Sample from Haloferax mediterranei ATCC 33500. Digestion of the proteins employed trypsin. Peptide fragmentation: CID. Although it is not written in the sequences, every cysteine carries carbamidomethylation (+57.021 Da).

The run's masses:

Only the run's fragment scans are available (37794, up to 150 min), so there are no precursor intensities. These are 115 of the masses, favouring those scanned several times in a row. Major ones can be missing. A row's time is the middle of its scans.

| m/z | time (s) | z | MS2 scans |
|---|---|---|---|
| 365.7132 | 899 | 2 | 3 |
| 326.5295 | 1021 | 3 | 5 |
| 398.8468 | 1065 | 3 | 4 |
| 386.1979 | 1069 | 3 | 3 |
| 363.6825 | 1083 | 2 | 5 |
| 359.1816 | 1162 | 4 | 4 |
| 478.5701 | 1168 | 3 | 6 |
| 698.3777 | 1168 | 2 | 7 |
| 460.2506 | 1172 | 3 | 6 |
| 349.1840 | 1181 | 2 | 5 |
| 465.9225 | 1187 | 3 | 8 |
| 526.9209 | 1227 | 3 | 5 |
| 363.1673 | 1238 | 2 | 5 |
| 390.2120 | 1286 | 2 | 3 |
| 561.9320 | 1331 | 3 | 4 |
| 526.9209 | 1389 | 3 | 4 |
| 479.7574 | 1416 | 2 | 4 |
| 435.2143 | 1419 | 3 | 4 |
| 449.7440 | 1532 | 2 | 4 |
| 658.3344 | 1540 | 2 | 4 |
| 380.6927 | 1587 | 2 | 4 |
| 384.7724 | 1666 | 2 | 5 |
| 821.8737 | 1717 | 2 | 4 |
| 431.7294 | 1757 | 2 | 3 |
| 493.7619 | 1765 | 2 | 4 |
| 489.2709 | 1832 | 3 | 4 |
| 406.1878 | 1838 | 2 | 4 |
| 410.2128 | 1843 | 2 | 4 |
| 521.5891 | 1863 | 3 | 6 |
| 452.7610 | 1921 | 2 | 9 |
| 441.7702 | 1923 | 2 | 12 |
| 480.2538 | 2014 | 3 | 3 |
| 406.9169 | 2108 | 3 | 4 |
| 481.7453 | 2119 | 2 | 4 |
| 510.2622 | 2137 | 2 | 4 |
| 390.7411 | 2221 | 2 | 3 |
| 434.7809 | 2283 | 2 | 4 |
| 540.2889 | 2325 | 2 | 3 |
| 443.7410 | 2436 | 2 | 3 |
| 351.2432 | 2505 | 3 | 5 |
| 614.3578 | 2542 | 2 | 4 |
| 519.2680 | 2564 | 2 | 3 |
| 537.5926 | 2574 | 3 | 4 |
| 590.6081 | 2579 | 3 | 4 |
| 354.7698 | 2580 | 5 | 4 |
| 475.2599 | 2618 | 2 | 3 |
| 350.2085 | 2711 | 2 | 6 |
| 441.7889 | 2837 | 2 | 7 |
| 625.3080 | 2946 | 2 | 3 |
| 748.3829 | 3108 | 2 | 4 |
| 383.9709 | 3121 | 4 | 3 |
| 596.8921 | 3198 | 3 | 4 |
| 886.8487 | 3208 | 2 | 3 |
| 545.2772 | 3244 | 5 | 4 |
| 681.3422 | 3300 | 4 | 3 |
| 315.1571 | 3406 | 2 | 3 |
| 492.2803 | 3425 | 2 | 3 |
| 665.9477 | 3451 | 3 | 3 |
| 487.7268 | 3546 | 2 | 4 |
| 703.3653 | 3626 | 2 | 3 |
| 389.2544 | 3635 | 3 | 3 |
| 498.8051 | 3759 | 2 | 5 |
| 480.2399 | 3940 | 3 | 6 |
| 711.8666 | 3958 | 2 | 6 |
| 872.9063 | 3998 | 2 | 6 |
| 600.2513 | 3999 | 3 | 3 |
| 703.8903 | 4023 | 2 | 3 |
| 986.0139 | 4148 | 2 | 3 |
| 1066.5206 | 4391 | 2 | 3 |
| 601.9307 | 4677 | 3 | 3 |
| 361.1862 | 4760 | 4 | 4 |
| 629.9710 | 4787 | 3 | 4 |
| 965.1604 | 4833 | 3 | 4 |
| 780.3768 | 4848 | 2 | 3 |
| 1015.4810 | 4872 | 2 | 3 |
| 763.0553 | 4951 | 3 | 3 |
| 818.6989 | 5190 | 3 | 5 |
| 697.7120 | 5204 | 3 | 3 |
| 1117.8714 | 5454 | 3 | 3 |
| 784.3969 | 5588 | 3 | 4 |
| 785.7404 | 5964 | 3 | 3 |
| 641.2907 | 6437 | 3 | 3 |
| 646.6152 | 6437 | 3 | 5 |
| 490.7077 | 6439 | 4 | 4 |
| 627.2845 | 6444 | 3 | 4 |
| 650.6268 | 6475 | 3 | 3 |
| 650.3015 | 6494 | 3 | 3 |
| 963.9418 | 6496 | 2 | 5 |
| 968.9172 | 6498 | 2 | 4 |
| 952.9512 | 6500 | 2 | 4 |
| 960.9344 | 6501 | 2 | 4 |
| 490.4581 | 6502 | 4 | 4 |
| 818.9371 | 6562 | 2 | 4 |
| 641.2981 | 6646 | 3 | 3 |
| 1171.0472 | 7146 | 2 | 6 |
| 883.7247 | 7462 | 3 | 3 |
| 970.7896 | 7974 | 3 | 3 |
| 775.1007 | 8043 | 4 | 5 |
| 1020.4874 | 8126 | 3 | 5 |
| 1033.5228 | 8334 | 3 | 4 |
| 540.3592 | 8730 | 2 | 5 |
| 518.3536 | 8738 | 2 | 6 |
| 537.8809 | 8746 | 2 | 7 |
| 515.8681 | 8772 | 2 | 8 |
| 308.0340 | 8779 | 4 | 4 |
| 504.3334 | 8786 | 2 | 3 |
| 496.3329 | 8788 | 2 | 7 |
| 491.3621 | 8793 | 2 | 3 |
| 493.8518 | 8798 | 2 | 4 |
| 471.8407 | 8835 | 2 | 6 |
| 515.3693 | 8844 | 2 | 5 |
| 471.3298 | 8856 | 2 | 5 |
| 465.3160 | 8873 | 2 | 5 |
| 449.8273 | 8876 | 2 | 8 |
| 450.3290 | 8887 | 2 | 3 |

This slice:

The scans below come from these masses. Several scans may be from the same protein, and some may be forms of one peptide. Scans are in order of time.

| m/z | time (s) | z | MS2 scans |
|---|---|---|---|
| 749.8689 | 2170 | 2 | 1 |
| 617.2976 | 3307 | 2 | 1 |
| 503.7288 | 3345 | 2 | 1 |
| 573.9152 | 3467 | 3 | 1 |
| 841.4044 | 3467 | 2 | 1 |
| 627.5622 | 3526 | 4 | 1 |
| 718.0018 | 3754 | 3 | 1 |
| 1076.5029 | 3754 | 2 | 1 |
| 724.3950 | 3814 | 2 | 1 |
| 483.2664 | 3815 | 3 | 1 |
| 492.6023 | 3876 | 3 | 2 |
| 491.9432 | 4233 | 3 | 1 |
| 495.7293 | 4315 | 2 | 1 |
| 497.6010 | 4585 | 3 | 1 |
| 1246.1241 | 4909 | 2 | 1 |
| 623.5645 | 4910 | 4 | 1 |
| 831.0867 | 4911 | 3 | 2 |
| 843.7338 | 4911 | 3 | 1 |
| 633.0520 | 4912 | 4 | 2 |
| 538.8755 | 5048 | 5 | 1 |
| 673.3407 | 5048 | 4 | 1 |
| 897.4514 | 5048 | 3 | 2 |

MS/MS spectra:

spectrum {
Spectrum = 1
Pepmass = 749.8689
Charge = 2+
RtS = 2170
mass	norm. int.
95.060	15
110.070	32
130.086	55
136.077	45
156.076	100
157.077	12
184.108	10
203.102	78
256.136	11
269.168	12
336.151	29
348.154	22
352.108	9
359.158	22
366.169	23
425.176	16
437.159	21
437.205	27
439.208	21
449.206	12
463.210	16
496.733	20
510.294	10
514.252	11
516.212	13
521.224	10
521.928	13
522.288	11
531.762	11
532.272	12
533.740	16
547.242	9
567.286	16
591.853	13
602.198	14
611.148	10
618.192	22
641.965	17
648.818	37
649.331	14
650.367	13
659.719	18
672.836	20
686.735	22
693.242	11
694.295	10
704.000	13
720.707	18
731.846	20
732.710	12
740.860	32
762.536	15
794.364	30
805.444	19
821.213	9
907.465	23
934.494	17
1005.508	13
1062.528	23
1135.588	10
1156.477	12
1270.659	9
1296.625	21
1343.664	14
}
Possible peptides:
1. TTYAGAETGHQLLH | firm
Peak identities: y1 = 156.076 | y4 = 510.294 | y7 = 805.444 | y9 = 1005.508 | y10 = 1062.528 | y10²⁺ = 531.762 | y11²⁺ = 567.286 | y12 = 1296.625 | y12²⁺ = 648.818 | b2 = 203.102 | b3 = 366.169 | b4 = 437.205 | b7 = 694.295 | b13 = 1343.664 | b3-H2O = 348.154 | b6-H2O = 547.242 | prec-H2O²⁺ = 740.860 | internal GAET = 359.158 | internal ETGH = 425.176 | imm H = 110.070 | imm Y = 136.077

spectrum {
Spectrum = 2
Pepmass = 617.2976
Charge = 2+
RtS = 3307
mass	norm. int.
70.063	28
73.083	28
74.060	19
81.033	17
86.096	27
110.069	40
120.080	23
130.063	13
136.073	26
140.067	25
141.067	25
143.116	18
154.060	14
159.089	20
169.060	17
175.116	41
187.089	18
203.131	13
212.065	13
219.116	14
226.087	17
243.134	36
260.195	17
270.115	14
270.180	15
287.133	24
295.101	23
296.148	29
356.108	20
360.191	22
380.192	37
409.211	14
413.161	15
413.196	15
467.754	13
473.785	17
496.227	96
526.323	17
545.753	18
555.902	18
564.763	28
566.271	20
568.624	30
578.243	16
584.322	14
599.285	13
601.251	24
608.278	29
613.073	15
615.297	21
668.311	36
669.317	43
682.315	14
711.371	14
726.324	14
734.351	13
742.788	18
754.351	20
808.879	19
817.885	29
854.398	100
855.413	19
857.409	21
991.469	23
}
Possible peptides:
1. LEHWGMAFSR | firm
Peak identities: y1 = 175.116 | y6 = 668.311 | y7 = 854.398 | y8 = 991.469 | y8²⁺ = 496.227 | b2 = 243.134 | b3 = 380.192 | b4 = 566.271 | b7²⁺ = 413.196 | imm L/I = 86.096 | imm H = 110.069 | imm F = 120.080 | imm W = 159.089

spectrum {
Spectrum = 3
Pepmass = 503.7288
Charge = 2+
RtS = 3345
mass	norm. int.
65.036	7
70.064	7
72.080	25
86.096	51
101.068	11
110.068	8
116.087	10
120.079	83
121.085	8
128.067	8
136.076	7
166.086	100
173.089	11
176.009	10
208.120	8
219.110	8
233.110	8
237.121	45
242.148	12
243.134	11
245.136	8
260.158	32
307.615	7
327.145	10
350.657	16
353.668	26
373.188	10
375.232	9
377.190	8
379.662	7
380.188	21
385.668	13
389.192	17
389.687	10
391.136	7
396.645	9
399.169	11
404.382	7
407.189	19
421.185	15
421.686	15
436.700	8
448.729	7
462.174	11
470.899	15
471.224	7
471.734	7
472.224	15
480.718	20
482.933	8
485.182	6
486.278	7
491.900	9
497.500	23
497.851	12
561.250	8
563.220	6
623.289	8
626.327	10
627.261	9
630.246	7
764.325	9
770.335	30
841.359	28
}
Compared with scan 2, the neutral mass is about 227.14 Da lighter. Shared peaks include scan 2's b2 and b3. Moved by the same mass: scan 2's y7 to 627.261 (y5 here), y8 to 764.325 (y6 here).
Possible peptides:
1. LEHWGM[Oxidation]AF | good
Peak identities: y1 = 166.086 | y2 = 237.121 | y5 = 627.261 | y6 = 764.325 | b2 = 243.134 | b3 = 380.188 | b5 = 623.289 | b6 = 770.335 | b6²⁺ = 385.668 | b7 = 841.359 | b7²⁺ = 421.185 | imm L/I = 86.096 | imm F = 120.079 | imm F isotope = 121.085 | b7²⁺ isotope = 421.686

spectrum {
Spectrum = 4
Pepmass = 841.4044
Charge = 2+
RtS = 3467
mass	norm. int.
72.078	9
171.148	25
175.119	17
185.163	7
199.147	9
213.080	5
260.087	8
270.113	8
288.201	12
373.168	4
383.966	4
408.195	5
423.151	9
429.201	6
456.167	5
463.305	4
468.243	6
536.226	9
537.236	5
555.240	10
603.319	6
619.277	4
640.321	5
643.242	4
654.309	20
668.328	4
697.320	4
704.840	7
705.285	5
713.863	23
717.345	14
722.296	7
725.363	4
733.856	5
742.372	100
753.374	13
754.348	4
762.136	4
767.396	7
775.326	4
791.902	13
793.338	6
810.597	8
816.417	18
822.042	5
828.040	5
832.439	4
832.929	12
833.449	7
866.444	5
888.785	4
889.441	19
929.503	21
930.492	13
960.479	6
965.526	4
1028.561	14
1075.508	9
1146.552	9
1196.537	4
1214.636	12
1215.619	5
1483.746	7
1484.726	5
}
Possible peptides:
1. GSDYLADAPAAETLCK | good
Peak identities: y8 = 889.441 | y9 = 960.479 | y10 = 1075.508 | y11 = 1146.552 | b3 = 260.087 | b4 = 423.151 | b5 = 536.226 | b7 = 722.296 | b8 = 793.338 | b8-H2O = 775.326

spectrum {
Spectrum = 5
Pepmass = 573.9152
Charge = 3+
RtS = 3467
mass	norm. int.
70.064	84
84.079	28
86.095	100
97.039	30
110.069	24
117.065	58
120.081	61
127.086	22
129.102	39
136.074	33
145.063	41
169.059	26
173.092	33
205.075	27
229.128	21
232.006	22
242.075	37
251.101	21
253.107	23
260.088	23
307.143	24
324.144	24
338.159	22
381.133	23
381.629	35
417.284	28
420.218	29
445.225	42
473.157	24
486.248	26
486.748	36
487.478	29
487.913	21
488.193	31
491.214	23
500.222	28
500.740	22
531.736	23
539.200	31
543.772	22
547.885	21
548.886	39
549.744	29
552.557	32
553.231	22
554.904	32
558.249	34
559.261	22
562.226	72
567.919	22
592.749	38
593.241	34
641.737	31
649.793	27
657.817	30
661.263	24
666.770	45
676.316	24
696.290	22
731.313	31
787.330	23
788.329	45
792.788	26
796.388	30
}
Possible peptides: no reliable match

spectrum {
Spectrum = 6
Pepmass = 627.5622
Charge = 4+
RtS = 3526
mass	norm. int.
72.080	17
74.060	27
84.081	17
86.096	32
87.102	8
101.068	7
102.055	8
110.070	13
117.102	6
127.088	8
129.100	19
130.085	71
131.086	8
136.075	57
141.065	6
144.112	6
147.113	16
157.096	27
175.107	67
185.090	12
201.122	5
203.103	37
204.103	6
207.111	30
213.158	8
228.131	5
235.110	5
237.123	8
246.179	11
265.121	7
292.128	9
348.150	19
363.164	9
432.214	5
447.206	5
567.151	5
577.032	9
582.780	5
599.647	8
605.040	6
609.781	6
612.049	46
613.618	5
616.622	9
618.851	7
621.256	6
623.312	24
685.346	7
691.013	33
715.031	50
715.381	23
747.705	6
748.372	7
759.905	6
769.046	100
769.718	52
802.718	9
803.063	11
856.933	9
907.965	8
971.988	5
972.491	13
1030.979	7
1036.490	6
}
Possible peptides:
1. TTYAGAETGHQLLHTM[Oxidation]YEQLVK | good
Peak identities: y1 = 147.113 | y1²⁺ = 74.060 | y2 = 246.179 | y9²⁺ = 582.780 | y12²⁺ = 759.905 | y14²⁺ = 856.933 | y16²⁺ = 971.988 | y18³⁺ = 691.013 | y20³⁺ = 769.046 | y20⁴⁺ = 577.032 | y21³⁺ = 802.718 | b2 = 203.103 | y1-NH3 = 130.085 | b2-H2O = 185.090 | b3-H2O = 348.150 | a2 = 175.107 | prec-NH3⁴⁺ = 623.312 | internal YA-CO = 207.111 | internal LV = 213.158 | internal YA = 235.110 | internal YAG = 292.128 | internal YAGA = 363.164 | imm V = 72.080 | imm K-NH3 = 84.081 | imm L/I = 86.096 | imm E = 102.055 | imm H = 110.070 | imm Y = 136.075

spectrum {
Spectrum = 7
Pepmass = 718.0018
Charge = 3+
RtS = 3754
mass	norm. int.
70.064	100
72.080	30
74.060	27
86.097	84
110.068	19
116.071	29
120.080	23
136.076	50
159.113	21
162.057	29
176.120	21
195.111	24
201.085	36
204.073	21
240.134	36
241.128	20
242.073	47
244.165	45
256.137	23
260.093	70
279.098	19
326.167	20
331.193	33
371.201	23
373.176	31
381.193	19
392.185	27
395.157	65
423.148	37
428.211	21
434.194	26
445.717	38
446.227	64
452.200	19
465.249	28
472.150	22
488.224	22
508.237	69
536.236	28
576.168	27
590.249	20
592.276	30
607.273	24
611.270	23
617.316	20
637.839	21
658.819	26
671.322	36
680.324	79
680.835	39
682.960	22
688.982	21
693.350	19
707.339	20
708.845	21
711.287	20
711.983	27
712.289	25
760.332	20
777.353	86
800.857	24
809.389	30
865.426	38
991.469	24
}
Possible peptides:
1. GSDYLADAPAAETLCK[Carbamyl]DSPK | good
Peak identities: y1²⁺ = 74.060 | y2 = 244.165 | y3 = 331.193 | y4 = 446.227 | y5 = 617.316 | y6 = 777.353 | y7²⁺ = 445.717 | y8 = 991.469 | y12²⁺ = 680.324 | y16²⁺ = 865.426 | b4 = 423.148 | b5 = 536.236 | b6 = 607.273 | y4-H2O = 428.211 | y6-NH3 = 760.332 | y12-H2O²⁺ = 671.322 | y13-NH3²⁺ = 707.339 | b3-H2O = 242.073 | a5 = 508.237 | prec-H2O³⁺ = 711.983 | internal AE = 201.085 | internal APA = 240.134 | internal DY = 279.098 | imm P = 70.064 | imm L/I = 86.097 | imm Y = 136.076

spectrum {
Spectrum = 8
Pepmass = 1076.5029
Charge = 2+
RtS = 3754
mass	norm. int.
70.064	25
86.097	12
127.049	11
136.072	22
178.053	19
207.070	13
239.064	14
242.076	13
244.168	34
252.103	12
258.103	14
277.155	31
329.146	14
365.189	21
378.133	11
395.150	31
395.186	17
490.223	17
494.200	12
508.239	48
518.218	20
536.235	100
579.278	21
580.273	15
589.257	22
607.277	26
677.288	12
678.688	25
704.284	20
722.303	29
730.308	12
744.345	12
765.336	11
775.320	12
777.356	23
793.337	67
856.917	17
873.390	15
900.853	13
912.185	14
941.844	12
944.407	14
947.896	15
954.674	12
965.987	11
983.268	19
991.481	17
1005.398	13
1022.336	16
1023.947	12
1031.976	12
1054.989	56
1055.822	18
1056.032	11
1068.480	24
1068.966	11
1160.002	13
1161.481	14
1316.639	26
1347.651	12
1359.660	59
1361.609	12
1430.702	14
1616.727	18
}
Possible peptides:
1. GSDYLADAPAAETLCK[Carbamyl]DSPK | speculative
Peak identities: y2 = 244.168 | y6 = 777.356 | y8 = 991.481 | y12 = 1359.660 | y13 = 1430.702 | y15 = 1616.727 | b5 = 536.235 | b6 = 607.277 | b7 = 722.303 | b8 = 793.337 | y16-NH3²⁺ = 856.917 | b2-H2O = 127.049 | b3-H2O = 242.076 | b5-H2O = 518.218 | b6-H2O = 589.257 | b7-H2O = 704.284 | b8-H2O = 775.320 | a5 = 508.239 | a6 = 579.278 | internal YL = 277.155 | imm P = 70.064 | imm L/I = 86.097

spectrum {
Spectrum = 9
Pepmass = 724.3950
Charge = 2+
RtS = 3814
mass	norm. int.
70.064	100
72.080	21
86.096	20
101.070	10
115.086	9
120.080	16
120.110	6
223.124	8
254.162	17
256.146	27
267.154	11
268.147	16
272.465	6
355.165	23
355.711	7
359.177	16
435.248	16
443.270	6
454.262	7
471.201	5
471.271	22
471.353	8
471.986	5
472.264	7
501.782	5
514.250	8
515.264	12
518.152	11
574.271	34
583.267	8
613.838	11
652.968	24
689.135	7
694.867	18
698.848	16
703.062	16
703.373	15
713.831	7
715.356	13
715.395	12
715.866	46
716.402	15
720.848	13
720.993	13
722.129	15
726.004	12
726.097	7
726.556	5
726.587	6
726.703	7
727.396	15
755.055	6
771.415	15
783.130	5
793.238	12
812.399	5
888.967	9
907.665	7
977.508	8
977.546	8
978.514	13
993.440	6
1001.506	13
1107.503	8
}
Possible peptides:
1. VSQRPFGGLSFPR | tentative
Peak identities: y9 = 977.508 | b4 = 471.271 | b6 = 715.395 | y2-H2O = 254.162 | b8-NH3 = 812.399 | a4 = 443.270 | imm P = 70.064 | imm V = 72.080 | imm L/I = 86.096 | imm Q = 101.070 | imm F = 120.080

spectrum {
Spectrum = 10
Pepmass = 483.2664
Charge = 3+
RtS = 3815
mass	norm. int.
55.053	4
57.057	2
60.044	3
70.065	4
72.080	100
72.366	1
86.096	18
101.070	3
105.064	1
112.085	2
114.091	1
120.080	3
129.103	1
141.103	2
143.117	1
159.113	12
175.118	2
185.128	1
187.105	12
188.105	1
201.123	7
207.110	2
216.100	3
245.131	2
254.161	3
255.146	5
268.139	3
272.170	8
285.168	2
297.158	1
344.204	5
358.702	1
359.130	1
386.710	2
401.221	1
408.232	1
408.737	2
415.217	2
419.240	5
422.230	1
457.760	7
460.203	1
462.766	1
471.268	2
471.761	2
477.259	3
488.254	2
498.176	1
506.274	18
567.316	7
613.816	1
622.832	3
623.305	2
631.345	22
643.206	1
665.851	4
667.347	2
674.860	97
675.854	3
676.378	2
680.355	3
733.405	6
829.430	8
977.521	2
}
Possible peptides:
1. VSQRPFGGLSFPR | firm
Peak identities: y1 = 175.118 | y2 = 272.170 | y3 = 419.240 | y4 = 506.274 | y6 = 676.378 | y7 = 733.405 | y9 = 977.521 | y10²⁺ = 567.316 | y11²⁺ = 631.345 | y12²⁺ = 674.860 | b2 = 187.105 | b4 = 471.268 | b7²⁺ = 386.710 | b8 = 829.430 | b8²⁺ = 415.217 | b9²⁺ = 471.761 | y2-H2O = 254.161 | y2-NH3 = 255.146 | y4-H2O = 488.254 | y4-NH3²⁺ = 245.131 | y11-NH3²⁺ = 622.832 | y12-H2O²⁺ = 665.851 | b3-H2O = 297.158 | a2 = 159.113 | prec-H2O³⁺ = 477.259 | internal SQ-CO = 188.105 | internal LS = 201.123 | internal SQ = 216.100 | internal QR = 285.168 | imm S = 60.044 | imm P = 70.065 | imm V = 72.080 | imm L/I = 86.096 | imm Q = 101.070 | imm R-NH3 = 112.085 | imm F = 120.080

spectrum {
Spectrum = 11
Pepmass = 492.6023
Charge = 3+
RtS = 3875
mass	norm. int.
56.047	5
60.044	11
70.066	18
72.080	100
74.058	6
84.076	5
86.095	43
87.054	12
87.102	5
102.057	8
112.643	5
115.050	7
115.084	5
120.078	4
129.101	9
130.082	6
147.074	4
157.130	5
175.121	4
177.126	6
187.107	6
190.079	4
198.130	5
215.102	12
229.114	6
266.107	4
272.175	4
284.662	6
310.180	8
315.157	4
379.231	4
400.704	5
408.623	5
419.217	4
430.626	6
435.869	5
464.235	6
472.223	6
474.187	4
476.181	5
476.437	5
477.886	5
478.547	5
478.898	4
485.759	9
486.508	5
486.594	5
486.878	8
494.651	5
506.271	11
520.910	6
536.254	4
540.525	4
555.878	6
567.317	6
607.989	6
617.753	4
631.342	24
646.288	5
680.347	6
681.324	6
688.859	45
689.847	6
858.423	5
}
Relative to scan 10, the neutral mass is about 28.01 Da heavier. The peaks in common include that scan's y1, y2, y4, y10²⁺ and y11²⁺. Moved by the same mass, divided by the ion's charge: that scan's b7²⁺ to 400.704, b9²⁺ to 485.759, y12²⁺ to 688.859.
Possible peptides:
1. VS[Formyl]QRPFGGLSFPR | good
Peak identities: y1 = 175.121 | y2 = 272.175 | y4 = 506.271 | y5²⁺ = 310.180 | y10²⁺ = 567.317 | y11²⁺ = 631.342 | y12²⁺ = 688.859 | b2 = 215.102 | b7²⁺ = 400.704 | b9²⁺ = 485.759 | y12-NH3²⁺ = 680.347 | a2 = 187.107 | prec-H2O³⁺ = 486.594 | internal GG = 115.050 | imm S = 60.044 | imm P = 70.066 | imm V = 72.080 | imm L/I = 86.095 | imm F = 120.078

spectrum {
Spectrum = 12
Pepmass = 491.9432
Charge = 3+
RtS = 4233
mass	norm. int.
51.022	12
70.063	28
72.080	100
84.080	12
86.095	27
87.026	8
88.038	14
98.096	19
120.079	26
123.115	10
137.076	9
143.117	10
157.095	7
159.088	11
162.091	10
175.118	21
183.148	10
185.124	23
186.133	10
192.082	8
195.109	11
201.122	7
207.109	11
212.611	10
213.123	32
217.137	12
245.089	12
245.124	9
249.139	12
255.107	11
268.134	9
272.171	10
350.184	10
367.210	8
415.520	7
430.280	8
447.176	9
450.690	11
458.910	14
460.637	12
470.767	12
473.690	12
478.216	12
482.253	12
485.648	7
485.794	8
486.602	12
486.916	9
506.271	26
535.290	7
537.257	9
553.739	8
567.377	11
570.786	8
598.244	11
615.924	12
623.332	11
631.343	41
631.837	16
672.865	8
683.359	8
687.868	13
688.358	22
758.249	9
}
Possible peptides: unidentified

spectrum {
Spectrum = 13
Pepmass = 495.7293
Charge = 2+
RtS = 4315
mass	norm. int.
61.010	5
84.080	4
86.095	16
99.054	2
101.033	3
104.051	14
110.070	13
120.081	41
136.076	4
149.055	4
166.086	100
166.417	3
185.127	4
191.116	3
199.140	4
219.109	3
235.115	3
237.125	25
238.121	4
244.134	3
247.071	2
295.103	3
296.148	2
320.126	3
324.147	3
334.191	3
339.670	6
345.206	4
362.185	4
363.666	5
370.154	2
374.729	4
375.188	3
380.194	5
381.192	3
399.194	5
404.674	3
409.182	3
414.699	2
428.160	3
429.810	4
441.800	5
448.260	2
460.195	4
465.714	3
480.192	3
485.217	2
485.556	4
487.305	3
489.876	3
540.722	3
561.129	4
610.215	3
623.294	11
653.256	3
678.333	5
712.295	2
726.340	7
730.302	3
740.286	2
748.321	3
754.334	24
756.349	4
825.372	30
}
Against scan 3, the neutral mass is about 16.00 Da lighter. The peaks in common include that scan's b3, b5, y1 and y2. Moved by the same mass: scan 3's b6 to 754.334, b7 to 825.372, y6 to 748.321.
Possible peptides:
1. LEHWGMAF | good
Peak identities: y1 = 166.086 | y2 = 237.125 | y6 = 748.321 | b3 = 380.194 | b5 = 623.294 | b6 = 754.334 | b7 = 825.372 | b3-H2O = 362.185 | a6 = 726.340 | internal HW-CO = 296.148 | internal HW = 324.147 | imm L/I = 86.095 | imm M = 104.051 | imm H = 110.070 | imm F = 120.081

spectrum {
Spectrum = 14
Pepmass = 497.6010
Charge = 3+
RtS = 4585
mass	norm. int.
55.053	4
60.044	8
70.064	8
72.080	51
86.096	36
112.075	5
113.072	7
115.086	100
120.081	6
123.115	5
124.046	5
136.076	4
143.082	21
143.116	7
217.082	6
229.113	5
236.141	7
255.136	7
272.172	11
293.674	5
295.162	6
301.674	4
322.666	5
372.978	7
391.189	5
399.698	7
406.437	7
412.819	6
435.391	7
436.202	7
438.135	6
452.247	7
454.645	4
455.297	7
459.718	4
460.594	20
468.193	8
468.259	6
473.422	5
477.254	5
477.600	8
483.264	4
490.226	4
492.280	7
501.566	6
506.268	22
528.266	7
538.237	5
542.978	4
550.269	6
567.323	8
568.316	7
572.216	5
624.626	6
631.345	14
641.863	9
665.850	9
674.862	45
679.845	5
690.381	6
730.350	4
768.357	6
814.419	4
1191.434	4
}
Possible peptides:
1. [Carbamyl]-VSQRPFGGLSFPR | speculative
Peak identities: y2 = 272.172 | y4 = 506.268 | y11²⁺ = 631.345 | y12²⁺ = 674.862 | b1 = 143.082 | y12-H2O²⁺ = 665.850 | b7-NH3²⁺ = 399.698 | b10-NH3²⁺ = 528.266 | a1 = 115.086 | imm S = 60.044 | imm P = 70.064 | imm V = 72.080 | imm L/I = 86.096 | imm F = 120.081

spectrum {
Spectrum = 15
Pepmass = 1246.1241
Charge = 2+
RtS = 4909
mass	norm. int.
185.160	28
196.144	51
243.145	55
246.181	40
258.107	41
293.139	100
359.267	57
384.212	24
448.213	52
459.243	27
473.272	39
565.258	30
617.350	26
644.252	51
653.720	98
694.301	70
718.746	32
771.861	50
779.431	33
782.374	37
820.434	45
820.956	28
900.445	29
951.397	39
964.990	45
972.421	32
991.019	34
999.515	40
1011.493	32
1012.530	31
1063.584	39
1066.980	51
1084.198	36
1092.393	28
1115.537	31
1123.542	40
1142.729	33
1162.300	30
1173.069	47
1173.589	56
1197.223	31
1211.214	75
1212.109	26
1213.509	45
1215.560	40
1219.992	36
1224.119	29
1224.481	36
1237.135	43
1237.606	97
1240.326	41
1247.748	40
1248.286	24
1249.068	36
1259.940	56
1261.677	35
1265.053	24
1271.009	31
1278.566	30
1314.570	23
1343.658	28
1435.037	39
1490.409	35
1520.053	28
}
Possible peptides:
1. TTYAGAETGHQLLHTMYEQLVK | good
Peak identities: y2 = 246.181 | y3 = 359.267 | y6 = 779.431 | y10 = 1261.677 | y13²⁺ = 820.434 | y17²⁺ = 999.515 | b6 = 565.258 | b7 = 694.301 | b13 = 1343.658 | b19²⁺ = 1066.980 | b20²⁺ = 1123.542 | b21²⁺ = 1173.069 | b15-H2O²⁺ = 782.374 | prec-H2O²⁺ = 1237.135 | prec-NH3²⁺ = 1237.606 | internal GAE = 258.107

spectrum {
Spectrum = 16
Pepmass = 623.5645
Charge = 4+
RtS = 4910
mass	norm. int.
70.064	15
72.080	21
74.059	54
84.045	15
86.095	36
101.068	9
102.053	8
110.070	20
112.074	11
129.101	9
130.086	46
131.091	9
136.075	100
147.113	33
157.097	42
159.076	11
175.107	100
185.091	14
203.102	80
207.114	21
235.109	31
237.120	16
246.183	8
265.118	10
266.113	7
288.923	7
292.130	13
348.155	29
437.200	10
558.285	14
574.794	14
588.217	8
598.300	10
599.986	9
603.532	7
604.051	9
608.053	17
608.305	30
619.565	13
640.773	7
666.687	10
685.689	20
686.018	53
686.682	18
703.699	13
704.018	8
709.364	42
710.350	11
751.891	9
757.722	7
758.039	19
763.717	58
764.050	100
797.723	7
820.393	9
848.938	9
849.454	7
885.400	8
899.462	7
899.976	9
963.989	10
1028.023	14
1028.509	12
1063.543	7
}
Against scan 6, the neutral mass is about 15.99 Da lighter. Recurring here: that scan's b2, y1, y1²⁺ and y2. Shifted by that mass, divided by the ion's charge: scan 6's y9²⁺ to 574.794, y14²⁺ to 848.938, y16²⁺ to 963.989, y18³⁺ to 685.689, y20³⁺ to 763.717.
Possible peptides:
1. TTYAGAETGHQLLHTMYEQLVK | firm
Peak identities: y1 = 147.113 | y1²⁺ = 74.059 | y2 = 246.183 | y9²⁺ = 574.794 | y12²⁺ = 751.891 | y14²⁺ = 848.938 | y15²⁺ = 899.462 | y15³⁺ = 599.986 | y16²⁺ = 963.989 | y17³⁺ = 666.687 | y18²⁺ = 1028.023 | y18³⁺ = 685.689 | y19²⁺ = 1063.543 | y19³⁺ = 709.364 | y20³⁺ = 763.717 | y21⁴⁺ = 598.300 | b2 = 203.102 | b4 = 437.200 | y1-H2O = 129.101 | y1-NH3 = 130.086 | b2-H2O = 185.091 | b3-H2O = 348.155 | a2 = 175.107 | internal TG = 159.076 | internal YA-CO = 207.114 | internal YA = 235.109 | internal TY = 265.118 | internal YAG = 292.130 | imm V = 72.080 | imm E-H2O = 84.045 | imm L/I = 86.095 | imm H = 110.070 | imm Y = 136.075 | y1-NH3 isotope = 131.091 | y20³⁺ isotope = 764.050

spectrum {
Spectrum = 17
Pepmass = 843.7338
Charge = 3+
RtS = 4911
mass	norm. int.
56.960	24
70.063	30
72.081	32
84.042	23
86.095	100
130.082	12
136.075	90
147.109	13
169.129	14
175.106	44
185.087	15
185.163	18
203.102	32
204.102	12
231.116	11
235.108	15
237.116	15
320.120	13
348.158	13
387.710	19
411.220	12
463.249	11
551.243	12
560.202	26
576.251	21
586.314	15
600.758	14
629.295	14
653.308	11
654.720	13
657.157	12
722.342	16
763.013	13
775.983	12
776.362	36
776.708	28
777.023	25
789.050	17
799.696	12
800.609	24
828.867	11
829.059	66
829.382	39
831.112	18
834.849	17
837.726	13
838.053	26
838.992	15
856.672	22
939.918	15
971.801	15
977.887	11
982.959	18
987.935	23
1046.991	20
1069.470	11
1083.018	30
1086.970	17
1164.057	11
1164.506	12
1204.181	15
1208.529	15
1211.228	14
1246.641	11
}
Possible peptides: unidentified

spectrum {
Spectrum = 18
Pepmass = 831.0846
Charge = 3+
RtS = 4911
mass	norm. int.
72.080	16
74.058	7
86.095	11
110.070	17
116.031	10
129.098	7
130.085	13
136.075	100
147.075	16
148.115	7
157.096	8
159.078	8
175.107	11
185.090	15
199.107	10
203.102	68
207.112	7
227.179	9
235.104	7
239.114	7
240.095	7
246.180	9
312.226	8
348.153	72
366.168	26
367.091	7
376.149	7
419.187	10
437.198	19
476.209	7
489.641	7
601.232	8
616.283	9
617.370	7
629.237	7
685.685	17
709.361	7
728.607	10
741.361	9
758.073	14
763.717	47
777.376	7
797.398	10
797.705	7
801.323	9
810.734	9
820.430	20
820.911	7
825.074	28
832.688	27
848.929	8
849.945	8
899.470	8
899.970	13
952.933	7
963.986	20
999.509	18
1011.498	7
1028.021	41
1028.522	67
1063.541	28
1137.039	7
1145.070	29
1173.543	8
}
Same neutral mass as scan 15, at another charge and at about the same time. The peaks in common include that scan's y2, y13²⁺ and y17²⁺.
Possible peptides:
1. TTYAGAETGHQLLHTMYEQLVK | good
Peak identities: y2 = 246.180 | y8 = 1011.498 | y13²⁺ = 820.430 | y14²⁺ = 848.929 | y15²⁺ = 899.470 | y16²⁺ = 963.986 | y17²⁺ = 999.509 | y18²⁺ = 1028.021 | y19²⁺ = 1063.541 | y19³⁺ = 709.361 | y20²⁺ = 1145.070 | y20³⁺ = 763.717 | y21³⁺ = 797.398 | b2 = 203.102 | b3 = 366.168 | b4 = 437.198 | y1-NH3 = 130.085 | b2-H2O = 185.090 | b3-H2O = 348.153 | b4-H2O = 419.187 | b5-H2O = 476.209 | a2 = 175.107 | prec-H2O³⁺ = 825.074 | internal HT = 239.114 | imm V = 72.080 | imm T = 74.058 | imm L/I = 86.095 | imm H = 110.070 | imm Y = 136.075 | y15²⁺ isotope = 899.970 | y18²⁺ isotope = 1028.522

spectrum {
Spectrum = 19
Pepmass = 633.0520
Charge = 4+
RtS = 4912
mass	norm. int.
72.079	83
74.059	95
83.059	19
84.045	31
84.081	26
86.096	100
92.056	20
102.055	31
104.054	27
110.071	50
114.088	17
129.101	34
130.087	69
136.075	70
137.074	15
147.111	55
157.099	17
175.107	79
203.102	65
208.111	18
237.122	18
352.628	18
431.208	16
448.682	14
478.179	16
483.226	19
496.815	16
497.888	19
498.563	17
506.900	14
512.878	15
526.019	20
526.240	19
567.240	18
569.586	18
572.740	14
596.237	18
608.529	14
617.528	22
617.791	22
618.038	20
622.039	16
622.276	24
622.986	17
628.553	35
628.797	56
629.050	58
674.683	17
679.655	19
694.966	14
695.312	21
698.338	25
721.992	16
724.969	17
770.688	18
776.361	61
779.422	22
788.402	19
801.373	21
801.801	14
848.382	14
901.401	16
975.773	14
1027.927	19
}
Possible peptides: unassigned

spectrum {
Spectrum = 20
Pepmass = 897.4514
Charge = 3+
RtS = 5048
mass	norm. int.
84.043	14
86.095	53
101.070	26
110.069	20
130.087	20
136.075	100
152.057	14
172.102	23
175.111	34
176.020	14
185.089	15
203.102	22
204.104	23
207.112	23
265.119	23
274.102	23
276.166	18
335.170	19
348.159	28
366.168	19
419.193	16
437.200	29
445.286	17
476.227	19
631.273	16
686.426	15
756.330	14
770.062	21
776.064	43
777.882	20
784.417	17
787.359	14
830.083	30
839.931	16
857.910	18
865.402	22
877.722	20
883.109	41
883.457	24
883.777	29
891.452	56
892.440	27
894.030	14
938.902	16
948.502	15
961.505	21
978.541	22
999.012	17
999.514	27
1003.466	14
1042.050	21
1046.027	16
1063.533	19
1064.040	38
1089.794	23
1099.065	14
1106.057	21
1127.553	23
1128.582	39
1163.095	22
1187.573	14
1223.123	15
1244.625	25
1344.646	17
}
Possible peptides:
1. TTYAGAETGHQLLHTMYEQLVK[Carbamyl]R | speculative
Peak identities: y3 = 445.286 | y5 = 686.426 | y7 = 978.541 | y15²⁺ = 948.502 | y16²⁺ = 999.012 | y17²⁺ = 1063.533 | y18²⁺ = 1099.065 | y19²⁺ = 1127.553 | y20²⁺ = 1163.095 | y21²⁺ = 1244.625 | y21³⁺ = 830.083 | b2 = 203.102 | b3 = 366.168 | b4 = 437.200 | y7-NH3 = 961.505 | b2-H2O = 185.089 | b3-H2O = 348.159 | b4-H2O = 419.193 | prec-H2O³⁺ = 891.452 | imm E-H2O = 84.043 | imm L/I = 86.095 | imm Q = 101.070 | imm H = 110.069 | imm Y = 136.075 | y16²⁺ isotope = 999.514 | y17²⁺ isotope = 1064.040

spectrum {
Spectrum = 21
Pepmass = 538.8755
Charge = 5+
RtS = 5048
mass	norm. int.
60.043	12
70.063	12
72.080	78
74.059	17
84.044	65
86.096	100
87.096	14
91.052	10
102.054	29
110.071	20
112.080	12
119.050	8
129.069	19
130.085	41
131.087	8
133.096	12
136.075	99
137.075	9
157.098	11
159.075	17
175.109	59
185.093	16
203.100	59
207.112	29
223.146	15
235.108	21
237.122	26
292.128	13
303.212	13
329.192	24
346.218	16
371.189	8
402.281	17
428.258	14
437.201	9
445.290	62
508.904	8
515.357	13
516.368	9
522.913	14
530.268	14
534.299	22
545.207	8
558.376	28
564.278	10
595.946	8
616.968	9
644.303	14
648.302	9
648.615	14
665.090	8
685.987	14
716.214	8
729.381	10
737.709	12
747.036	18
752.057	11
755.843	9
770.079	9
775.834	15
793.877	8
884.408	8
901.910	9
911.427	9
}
Possible peptides:
1. TTYAGAETGHQLLHTMYEQLVK[Carbamyl]R | speculative
Peak identities: y2 = 346.218 | y3 = 445.290 | y3²⁺ = 223.146 | y4 = 558.376 | y19³⁺ = 752.057 | b2 = 203.100 | b4 = 437.201 | y2-NH3 = 329.192 | y3-NH3 = 428.258 | b2-H2O = 185.093 | a1 = 74.059 | a2 = 175.109 | internal TG = 159.075 | internal YA-CO = 207.112 | internal YA = 235.108 | internal YAG = 292.128 | internal EQL = 371.189 | imm V = 72.080 | imm E-H2O = 84.044 | imm L/I = 86.096 | imm E = 102.054 | imm H = 110.071 | imm Y = 136.075

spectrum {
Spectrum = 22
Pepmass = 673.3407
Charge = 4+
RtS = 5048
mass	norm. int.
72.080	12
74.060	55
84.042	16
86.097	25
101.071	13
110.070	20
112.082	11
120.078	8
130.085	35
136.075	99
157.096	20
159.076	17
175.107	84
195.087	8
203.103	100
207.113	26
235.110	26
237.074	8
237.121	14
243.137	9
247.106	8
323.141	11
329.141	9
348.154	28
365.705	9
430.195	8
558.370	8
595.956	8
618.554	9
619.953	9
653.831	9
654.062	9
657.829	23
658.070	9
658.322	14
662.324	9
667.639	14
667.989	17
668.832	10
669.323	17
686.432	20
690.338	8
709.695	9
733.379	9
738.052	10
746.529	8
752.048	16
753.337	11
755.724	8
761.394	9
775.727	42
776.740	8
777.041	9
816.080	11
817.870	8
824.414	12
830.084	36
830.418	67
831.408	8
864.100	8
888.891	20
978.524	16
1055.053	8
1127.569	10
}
Possible peptides:
1. TTYAGAETGHQLLHTMYEQLVK[Carbamyl]R | speculative
Peak identities: y4 = 558.370 | y5 = 686.432 | y7 = 978.524 | y19²⁺ = 1127.569 | y19³⁺ = 752.048 | y20³⁺ = 775.727 | y21³⁺ = 830.084 | b2 = 203.103 | b3-H2O = 348.154 | a1 = 74.060 | a2 = 175.107 | prec-H2O⁴⁺ = 668.832 | internal TG = 159.076 | internal GH = 195.087 | imm V = 72.080 | imm L/I = 86.097 | imm Q = 101.071 | imm H = 110.070 | imm Y = 136.075 | y21³⁺ isotope = 830.418

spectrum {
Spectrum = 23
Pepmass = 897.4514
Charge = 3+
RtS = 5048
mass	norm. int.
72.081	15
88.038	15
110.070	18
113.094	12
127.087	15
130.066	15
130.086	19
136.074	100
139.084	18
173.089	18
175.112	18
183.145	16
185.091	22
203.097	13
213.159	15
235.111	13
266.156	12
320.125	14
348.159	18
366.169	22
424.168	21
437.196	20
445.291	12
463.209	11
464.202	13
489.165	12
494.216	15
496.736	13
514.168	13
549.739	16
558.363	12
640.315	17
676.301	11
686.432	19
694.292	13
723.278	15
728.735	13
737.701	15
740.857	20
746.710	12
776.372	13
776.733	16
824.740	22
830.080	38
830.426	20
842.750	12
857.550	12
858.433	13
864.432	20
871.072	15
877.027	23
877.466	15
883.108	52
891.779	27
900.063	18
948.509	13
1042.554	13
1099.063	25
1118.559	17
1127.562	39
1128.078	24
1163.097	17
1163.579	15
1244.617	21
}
Possible peptides:
1. TTYAGAETGHQLLHTMYEQLVK[Carbamyl]R | tentative
Peak identities: y3 = 445.291 | y4 = 558.363 | y5 = 686.432 | y15²⁺ = 948.509 | y18²⁺ = 1099.063 | y19²⁺ = 1127.562 | y20²⁺ = 1163.097 | y21²⁺ = 1244.617 | y21³⁺ = 830.080 | b3 = 366.169 | b4 = 437.196 | b5 = 494.216 | b7 = 694.292 | b14²⁺ = 740.857 | y19-H2O²⁺ = 1118.559 | b2-H2O = 185.091 | b3-H2O = 348.159 | b7-H2O = 676.301 | prec-NH3³⁺ = 891.779 | imm V = 72.081 | imm H = 110.070 | imm Y = 136.074

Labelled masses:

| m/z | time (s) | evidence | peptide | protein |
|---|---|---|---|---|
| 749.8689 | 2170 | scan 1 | TTYAGAETGHQLLH | sdhA |
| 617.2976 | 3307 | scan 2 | LEHWGMAFSR | sdhA |
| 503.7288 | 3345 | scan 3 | LEHWGM[Oxidation]AF | sdhA |
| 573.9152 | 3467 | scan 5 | unknown | - |
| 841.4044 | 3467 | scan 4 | GSDYLADAPAAETLCK | sdhA |
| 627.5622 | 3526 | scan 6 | TTYAGAETGHQLLHTM[Oxidation]YEQLVK | sdhA |
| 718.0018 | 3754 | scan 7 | GSDYLADAPAAETLCK[Carbamyl]DSPK | sdhA |
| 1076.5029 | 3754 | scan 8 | GSDYLADAPAAETLCK[Carbamyl]DSPK (only a guess) | sdhA, if the peptide is right |
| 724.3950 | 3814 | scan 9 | VSQRPFGGLSFPR (uncertain) | sdhA, if the peptide is right |
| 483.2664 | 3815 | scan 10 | VSQRPFGGLSFPR | sdhA |
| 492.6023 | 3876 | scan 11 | VS[Formyl]QRPFGGLSFPR | sdhA |
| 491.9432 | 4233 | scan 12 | unknown | - |
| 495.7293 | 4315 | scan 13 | LEHWGMAF | sdhA |
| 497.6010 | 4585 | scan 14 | [Carbamyl]-VSQRPFGGLSFPR (only a guess) | sdhA, if the peptide is right |
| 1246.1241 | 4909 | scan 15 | TTYAGAETGHQLLHTMYEQLVK | sdhA |
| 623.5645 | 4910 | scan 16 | TTYAGAETGHQLLHTMYEQLVK | sdhA |
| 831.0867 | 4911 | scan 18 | TTYAGAETGHQLLHTMYEQLVK | sdhA |
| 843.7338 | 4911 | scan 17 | unknown | - |
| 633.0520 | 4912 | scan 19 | unknown | - |
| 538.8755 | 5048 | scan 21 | TTYAGAETGHQLLHTMYEQLVK[Carbamyl]R (only a guess) | sdhA, if the peptide is right |
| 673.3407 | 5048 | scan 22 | TTYAGAETGHQLLHTMYEQLVK[Carbamyl]R (only a guess) | sdhA, if the peptide is right |
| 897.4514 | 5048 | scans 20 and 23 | TTYAGAETGHQLLHTMYEQLVK[Carbamyl]R (only a guess) | sdhA, if the peptide is right |

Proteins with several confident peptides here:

- Scans 1, 2, 3, 4, 6, 7, 10, 11, 13, 15, 16 and 18: 7 peptides of succinate dehydrogenase (sdhA, I3R8D5). These scans cover residues 69-88, 93-102 and 108-142 of its 615 residues. Scans 8, 9, 14, 20, 21, 22 and 23 may belong here too.